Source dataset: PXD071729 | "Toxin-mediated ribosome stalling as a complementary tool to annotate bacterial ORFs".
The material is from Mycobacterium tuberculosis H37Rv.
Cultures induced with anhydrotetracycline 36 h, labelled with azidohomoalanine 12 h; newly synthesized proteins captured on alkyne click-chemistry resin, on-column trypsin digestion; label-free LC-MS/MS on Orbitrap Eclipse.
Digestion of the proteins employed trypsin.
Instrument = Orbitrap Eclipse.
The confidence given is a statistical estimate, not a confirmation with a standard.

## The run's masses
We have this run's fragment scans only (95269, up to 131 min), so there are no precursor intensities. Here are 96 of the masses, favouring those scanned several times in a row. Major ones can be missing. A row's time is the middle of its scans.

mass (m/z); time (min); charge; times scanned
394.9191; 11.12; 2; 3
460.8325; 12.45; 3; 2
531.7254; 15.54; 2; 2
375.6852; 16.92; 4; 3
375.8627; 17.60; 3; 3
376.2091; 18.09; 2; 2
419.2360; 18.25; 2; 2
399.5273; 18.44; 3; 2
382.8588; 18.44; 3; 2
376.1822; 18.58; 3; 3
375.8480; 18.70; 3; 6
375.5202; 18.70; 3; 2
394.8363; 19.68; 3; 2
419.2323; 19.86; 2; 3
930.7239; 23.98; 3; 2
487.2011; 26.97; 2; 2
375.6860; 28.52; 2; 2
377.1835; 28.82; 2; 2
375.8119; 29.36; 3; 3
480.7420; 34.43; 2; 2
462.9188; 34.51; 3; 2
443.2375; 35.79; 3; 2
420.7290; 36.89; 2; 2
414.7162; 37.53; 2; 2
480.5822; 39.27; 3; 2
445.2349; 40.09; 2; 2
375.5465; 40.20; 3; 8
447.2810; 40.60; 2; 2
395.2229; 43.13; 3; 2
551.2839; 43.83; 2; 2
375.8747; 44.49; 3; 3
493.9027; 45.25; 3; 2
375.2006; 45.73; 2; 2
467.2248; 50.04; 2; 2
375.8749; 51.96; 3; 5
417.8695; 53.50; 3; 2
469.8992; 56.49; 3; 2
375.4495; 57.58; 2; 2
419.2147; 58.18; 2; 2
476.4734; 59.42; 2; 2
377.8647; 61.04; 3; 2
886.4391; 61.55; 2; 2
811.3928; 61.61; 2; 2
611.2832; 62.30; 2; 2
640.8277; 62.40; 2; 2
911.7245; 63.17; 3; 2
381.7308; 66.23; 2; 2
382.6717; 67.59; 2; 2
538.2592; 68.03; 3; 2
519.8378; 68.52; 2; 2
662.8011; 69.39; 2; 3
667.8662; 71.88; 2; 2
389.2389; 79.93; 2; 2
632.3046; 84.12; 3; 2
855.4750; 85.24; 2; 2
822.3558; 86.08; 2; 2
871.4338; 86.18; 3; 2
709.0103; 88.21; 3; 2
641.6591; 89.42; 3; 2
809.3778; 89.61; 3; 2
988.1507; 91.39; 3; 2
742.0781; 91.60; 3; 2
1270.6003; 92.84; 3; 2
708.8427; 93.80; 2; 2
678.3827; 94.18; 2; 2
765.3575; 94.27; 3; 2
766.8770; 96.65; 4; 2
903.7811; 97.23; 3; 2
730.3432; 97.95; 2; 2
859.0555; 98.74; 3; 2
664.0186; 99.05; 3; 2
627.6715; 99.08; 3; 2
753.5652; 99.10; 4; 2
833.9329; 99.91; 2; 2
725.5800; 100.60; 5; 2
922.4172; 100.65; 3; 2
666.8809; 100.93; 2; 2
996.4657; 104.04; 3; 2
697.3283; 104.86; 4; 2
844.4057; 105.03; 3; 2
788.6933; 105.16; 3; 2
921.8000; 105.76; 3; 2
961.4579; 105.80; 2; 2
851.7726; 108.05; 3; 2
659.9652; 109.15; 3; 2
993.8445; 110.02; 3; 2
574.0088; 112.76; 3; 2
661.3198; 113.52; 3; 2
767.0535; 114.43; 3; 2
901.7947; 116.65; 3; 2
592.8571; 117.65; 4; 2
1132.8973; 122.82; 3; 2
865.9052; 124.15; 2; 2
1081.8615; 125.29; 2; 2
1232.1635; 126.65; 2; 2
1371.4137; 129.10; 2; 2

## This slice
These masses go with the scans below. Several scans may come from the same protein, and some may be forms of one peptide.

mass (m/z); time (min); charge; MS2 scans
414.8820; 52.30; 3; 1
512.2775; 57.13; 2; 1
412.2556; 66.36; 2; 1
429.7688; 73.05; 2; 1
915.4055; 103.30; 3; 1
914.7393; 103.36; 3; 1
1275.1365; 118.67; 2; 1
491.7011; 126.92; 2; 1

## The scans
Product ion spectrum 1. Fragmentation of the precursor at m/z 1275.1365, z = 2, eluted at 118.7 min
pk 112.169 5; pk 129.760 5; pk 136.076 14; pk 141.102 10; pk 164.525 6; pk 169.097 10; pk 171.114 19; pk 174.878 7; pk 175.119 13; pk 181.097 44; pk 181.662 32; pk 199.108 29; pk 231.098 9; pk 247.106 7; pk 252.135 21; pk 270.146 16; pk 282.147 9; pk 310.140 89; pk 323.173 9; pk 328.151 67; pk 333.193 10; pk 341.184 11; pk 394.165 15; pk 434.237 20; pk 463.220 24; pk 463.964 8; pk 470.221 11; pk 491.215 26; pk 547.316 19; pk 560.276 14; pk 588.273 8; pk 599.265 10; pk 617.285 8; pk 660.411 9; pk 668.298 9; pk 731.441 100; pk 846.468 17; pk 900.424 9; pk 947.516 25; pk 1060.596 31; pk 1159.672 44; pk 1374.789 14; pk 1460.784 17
ID: PTEYPATAEESVDVITDALLTASR
How sure: very high
Peak labels:
* 175.119 = y1
* 333.193 = y3
* 434.237 = y4
* 547.316 = y5
* 660.411 = y6
* 731.441 = y7
* 846.468 = y8
* 947.516 = y9
* 1060.596 = y10
* 1159.672 = y11
* 1460.784 = y14
* 199.108 = b2
* 328.151 = b3
* 491.215 = b4
* 588.273 = b5
* 181.097 = b2-18
* 310.140 = b3-18
* 171.114 = a2
* 463.220 = a4
* 560.276 = a5
* 141.102 = int(PA-28)
* 169.097 = int(PA)
* 231.098 = int(TE)
* 252.135 = int(PAT-18)
* 270.146 = int(PAT)
* 341.184 = int(PATA)
* 470.221 = int(PATAE)
* 599.265 = int(PATAEE)
* 136.076 = immonium Y

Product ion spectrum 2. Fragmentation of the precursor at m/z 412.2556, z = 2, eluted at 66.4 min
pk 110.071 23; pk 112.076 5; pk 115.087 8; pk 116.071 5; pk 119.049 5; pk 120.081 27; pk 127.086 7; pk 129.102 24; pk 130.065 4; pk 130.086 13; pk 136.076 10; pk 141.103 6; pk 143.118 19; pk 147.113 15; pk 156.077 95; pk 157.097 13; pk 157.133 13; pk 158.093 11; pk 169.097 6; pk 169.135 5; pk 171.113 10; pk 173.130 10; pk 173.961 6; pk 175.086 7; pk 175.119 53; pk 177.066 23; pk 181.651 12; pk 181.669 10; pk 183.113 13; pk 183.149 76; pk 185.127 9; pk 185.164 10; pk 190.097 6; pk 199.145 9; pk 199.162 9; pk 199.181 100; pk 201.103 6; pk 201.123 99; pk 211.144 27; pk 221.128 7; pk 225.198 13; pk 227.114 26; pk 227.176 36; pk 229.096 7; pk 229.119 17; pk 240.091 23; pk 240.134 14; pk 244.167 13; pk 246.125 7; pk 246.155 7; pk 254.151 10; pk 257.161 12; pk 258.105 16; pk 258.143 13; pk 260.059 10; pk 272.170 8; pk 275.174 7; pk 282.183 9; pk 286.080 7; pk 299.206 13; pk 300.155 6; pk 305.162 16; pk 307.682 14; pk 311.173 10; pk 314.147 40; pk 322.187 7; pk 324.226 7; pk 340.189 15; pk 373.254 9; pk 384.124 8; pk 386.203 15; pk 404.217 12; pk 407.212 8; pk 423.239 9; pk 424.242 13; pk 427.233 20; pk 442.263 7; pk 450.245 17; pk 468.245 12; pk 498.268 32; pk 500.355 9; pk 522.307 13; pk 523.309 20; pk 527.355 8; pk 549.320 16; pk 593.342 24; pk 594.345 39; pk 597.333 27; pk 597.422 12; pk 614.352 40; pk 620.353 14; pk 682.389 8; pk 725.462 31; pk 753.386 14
ID: LLVAISAH
How sure: very high
Peak labels:
* 156.077 = y1
* 227.114 = y2
* 314.147 = y3
* 427.233 = y4
* 498.268 = y5
* 597.333 = y6
* 227.176 = b2
* 199.181 = a2
* 110.071 = immonium H

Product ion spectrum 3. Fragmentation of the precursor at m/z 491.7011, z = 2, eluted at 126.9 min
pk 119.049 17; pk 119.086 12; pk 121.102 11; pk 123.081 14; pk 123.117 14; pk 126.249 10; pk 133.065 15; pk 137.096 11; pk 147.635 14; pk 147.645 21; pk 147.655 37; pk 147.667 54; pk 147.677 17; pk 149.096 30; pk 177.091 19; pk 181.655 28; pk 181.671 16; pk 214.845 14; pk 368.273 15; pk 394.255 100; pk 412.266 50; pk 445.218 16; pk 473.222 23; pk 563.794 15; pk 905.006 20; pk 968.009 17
ID: no peptide assigned

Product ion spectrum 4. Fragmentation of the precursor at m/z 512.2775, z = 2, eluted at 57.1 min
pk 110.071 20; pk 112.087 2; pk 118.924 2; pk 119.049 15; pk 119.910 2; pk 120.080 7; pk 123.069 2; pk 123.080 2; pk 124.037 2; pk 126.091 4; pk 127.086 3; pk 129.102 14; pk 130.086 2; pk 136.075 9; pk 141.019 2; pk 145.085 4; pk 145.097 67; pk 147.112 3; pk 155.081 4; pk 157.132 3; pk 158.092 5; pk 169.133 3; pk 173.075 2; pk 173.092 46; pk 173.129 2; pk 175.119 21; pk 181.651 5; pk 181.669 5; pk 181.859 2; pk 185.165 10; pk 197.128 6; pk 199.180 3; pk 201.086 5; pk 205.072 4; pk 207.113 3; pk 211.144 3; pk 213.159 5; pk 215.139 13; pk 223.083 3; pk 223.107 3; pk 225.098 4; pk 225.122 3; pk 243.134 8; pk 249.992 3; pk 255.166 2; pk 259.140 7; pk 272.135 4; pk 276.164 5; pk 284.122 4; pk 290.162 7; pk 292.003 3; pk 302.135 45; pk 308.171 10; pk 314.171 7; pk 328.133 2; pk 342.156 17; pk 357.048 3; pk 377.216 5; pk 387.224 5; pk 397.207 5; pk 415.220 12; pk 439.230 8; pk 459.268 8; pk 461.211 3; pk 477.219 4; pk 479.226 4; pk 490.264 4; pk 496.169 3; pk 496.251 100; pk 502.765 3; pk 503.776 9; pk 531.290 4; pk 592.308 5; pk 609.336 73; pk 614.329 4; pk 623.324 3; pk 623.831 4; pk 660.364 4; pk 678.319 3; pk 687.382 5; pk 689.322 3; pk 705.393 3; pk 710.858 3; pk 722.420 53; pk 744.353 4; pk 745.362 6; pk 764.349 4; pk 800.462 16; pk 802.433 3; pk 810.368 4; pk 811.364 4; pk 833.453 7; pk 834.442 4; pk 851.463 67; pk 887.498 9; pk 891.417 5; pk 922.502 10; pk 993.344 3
ID: TAELIGYTR
How sure: very high
Peak labels:
* 175.119 = y1
* 276.164 = y2
* 439.230 = y3
* 496.251 = y4
* 609.336 = y5
* 722.420 = y6
* 851.463 = y7
* 922.502 = y8
* 173.092 = b2
* 302.135 = b3
* 415.220 = b4
* 158.092 = y1-17
* 259.140 = y2-17
* 479.226 = y4-17
* 592.308 = y5-17
* 705.393 = y6-17
* 833.453 = y7-18
* 834.442 = y7-17
* 155.081 = b2-18
* 284.122 = b3-18
* 397.207 = b4-18
* 145.097 = a2
* 387.224 = a4
* 201.086 = int(AE)
* 215.139 = int(EL-28)
* 225.122 = int(EL-18)
* 243.134 = int(EL)
* 314.171 = int(AEL)
* 112.087 = immonium R-17
* 136.075 = immonium Y

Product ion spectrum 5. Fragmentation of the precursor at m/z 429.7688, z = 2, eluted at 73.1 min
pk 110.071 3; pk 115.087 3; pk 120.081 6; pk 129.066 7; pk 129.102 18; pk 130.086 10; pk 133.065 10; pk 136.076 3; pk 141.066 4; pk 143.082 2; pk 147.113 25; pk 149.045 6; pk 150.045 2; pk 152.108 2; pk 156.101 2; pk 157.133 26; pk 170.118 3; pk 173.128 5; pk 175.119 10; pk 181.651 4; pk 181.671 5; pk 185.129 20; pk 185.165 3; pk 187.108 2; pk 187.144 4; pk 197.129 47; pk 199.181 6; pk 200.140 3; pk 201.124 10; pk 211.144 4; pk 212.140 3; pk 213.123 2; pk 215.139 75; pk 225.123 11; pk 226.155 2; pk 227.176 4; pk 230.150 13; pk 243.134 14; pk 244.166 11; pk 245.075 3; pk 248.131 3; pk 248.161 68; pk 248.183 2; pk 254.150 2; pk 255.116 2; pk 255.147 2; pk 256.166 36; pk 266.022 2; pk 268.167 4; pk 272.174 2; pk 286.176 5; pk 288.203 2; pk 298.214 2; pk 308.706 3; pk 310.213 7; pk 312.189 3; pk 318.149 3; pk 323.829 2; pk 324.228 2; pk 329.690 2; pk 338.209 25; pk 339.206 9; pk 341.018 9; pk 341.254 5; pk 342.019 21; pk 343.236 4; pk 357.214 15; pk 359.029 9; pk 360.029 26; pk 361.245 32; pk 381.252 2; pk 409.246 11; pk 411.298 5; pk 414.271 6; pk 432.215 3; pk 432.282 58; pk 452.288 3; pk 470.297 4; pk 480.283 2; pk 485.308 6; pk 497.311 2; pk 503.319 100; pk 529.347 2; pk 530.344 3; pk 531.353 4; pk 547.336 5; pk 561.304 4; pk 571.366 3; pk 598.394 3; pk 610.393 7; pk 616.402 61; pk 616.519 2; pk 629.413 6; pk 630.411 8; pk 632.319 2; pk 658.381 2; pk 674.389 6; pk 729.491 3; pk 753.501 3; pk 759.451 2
ID: ELLAALTK
How sure: very high
Peak labels:
* 147.113 = y1
* 248.161 = y2
* 361.245 = y3
* 432.282 = y4
* 503.319 = y5
* 616.402 = y6
* 308.706 = y6^2
* 729.491 = y7
* 243.134 = b2
* 129.102 = y1-18
* 130.086 = y1-17
* 230.150 = y2-18
* 343.236 = y3-18
* 414.271 = y4-18
* 485.308 = y5-18
* 598.394 = y6-18
* 225.123 = b2-18
* 338.209 = b3-18
* 409.246 = b4-18
* 480.283 = b5-18
* 215.139 = a2
* 115.087 = int(AA-28)
* 143.082 = int(AA)
* 157.133 = int(LA-28)
* 185.129 = int(LA)
* 199.181 = int(LL-28)
* 227.176 = int(LL)
* 256.166 = int(LAA)
* 268.167 = int(ALT-18)
* 286.176 = int(ALT)
* 298.214 = int(LLA)
* 357.214 = int(AALT)

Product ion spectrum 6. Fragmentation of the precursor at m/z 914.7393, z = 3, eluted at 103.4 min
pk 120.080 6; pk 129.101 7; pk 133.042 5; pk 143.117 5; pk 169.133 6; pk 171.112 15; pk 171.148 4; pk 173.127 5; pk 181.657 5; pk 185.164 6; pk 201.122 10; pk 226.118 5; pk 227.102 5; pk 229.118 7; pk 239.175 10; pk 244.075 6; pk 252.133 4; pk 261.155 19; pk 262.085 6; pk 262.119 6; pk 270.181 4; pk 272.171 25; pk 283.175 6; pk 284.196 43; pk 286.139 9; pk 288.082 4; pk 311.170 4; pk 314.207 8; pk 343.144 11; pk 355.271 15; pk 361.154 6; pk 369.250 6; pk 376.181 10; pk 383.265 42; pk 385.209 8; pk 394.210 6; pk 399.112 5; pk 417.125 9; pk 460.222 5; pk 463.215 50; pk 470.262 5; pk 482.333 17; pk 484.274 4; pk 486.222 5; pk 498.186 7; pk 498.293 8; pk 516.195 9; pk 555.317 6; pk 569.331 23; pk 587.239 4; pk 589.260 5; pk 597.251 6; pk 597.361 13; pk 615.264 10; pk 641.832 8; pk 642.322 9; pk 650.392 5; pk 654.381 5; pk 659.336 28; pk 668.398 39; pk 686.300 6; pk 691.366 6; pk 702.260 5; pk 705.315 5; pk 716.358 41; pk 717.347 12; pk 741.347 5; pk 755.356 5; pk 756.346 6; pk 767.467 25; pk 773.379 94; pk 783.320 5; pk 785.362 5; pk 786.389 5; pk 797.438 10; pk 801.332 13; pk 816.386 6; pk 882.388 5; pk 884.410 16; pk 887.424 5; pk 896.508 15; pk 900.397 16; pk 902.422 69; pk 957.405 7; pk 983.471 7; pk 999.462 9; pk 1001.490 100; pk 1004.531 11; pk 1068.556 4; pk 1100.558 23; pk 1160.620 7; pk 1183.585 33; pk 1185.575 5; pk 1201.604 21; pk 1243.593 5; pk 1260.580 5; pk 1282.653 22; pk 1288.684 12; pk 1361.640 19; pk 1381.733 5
ID: NFNPYTDIDWESPEFAVTDNDPR
How sure: low
Peak labels:
* 272.171 = y2
* 816.386 = y7
* 887.424 = y8
* 1260.580 = y11
* 262.119 = b2
* 120.080 = immonium F
Likely co-fragmented peptide: VALVVDAVEGDDVVC[Carbamidomethyl]TVVEGGPVSDNK [z=3] - b2 171.112, y2 261.155, b3 284.196, y3 376.181, b4 383.265, y4 463.215, b5 482.333, b6 597.361, y6 659.336, b7 668.398, y7 716.358, b8 767.467, y8 773.379, b9 896.508, y9 902.422, y10 1001.490, b11 1068.556, y11 1100.558, b12 1183.585, y12 1201.604, b13 1282.653, y13 1361.640

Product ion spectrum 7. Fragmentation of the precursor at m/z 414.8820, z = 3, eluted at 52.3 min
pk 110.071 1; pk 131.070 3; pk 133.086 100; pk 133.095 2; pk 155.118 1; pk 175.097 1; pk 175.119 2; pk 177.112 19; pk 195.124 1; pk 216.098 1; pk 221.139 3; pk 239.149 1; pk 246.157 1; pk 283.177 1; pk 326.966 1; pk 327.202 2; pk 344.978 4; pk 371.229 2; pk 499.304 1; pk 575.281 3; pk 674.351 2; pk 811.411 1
ID: VMSIHVAEEAR as its M+1 isotope
How sure: high
Peak labels:
* 175.119 = y1
* 246.157 = y2
* 575.281 = y5
* 674.351 = y6
* 811.411 = y7
* 110.071 = immonium H

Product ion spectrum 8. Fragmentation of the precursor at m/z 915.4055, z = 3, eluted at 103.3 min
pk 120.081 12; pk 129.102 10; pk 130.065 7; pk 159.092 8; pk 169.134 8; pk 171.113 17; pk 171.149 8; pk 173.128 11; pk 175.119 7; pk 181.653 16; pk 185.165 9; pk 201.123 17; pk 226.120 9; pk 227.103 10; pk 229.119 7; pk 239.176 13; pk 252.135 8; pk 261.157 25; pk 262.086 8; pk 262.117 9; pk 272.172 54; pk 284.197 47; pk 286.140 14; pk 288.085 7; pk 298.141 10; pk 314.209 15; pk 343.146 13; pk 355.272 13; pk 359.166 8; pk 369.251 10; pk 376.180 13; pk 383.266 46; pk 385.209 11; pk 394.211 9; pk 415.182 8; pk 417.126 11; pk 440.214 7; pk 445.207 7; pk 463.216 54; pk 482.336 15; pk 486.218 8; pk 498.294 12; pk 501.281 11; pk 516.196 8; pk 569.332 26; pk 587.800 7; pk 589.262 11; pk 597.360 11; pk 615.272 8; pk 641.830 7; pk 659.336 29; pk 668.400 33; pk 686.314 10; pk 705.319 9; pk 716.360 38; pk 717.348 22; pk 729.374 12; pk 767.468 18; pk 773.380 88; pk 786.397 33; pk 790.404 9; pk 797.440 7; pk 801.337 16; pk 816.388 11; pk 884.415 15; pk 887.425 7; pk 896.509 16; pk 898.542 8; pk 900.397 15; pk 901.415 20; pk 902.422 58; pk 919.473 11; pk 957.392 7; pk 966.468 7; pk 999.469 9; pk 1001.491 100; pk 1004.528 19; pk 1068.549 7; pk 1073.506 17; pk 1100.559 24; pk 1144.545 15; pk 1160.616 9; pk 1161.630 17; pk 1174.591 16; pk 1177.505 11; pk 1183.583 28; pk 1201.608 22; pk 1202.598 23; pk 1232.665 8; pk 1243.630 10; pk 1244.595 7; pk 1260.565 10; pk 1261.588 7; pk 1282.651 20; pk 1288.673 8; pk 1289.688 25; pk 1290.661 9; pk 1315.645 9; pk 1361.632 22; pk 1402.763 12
ID: NFNPYTDIDWESPEFAVTDNDPR as its M+2 isotope
How sure: low
Peak labels:
* 175.119 = y1
* 272.172 = y2
* 359.166 = y6^2
* 816.388 = y7
* 887.425 = y8
* 1260.565 = y11
* 262.117 = b2
* 120.081 = immonium F
* 159.092 = immonium W

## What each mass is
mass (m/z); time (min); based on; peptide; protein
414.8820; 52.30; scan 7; VMSIHVAEEAR as its M+1 isotope; Rv0885 (or a close relative)
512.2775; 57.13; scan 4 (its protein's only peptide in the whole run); TAELIGYTR; Possible integral membrane protein (O65935) (rests on one peptide)
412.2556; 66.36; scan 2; LLVAISAH; Probable transcriptional regulatory protein (P71672)
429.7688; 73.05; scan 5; ELLAALTK; Probable transcriptional regulatory protein (P71672)
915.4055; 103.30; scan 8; NFNPYTDIDWESPEFAVTDNDPR as its M+2 isotope (uncertain); Rv0885 (or a close relative), if the peptide is right
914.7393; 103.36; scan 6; NFNPYTDIDWESPEFAVTDNDPR (only a guess); Rv0885 (or a close relative), if the peptide is right
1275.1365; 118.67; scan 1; PTEYPATAEESVDVITDALLTASR; Probable transcriptional regulatory protein (P71672)
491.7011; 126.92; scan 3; not assigned; -

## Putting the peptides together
- Scans 1, 2 and 5: 3 peptides of Probable transcriptional regulatory protein (Rv1404, P71672). These scans cover residues 3-34 and 100-107 of its 160 residues.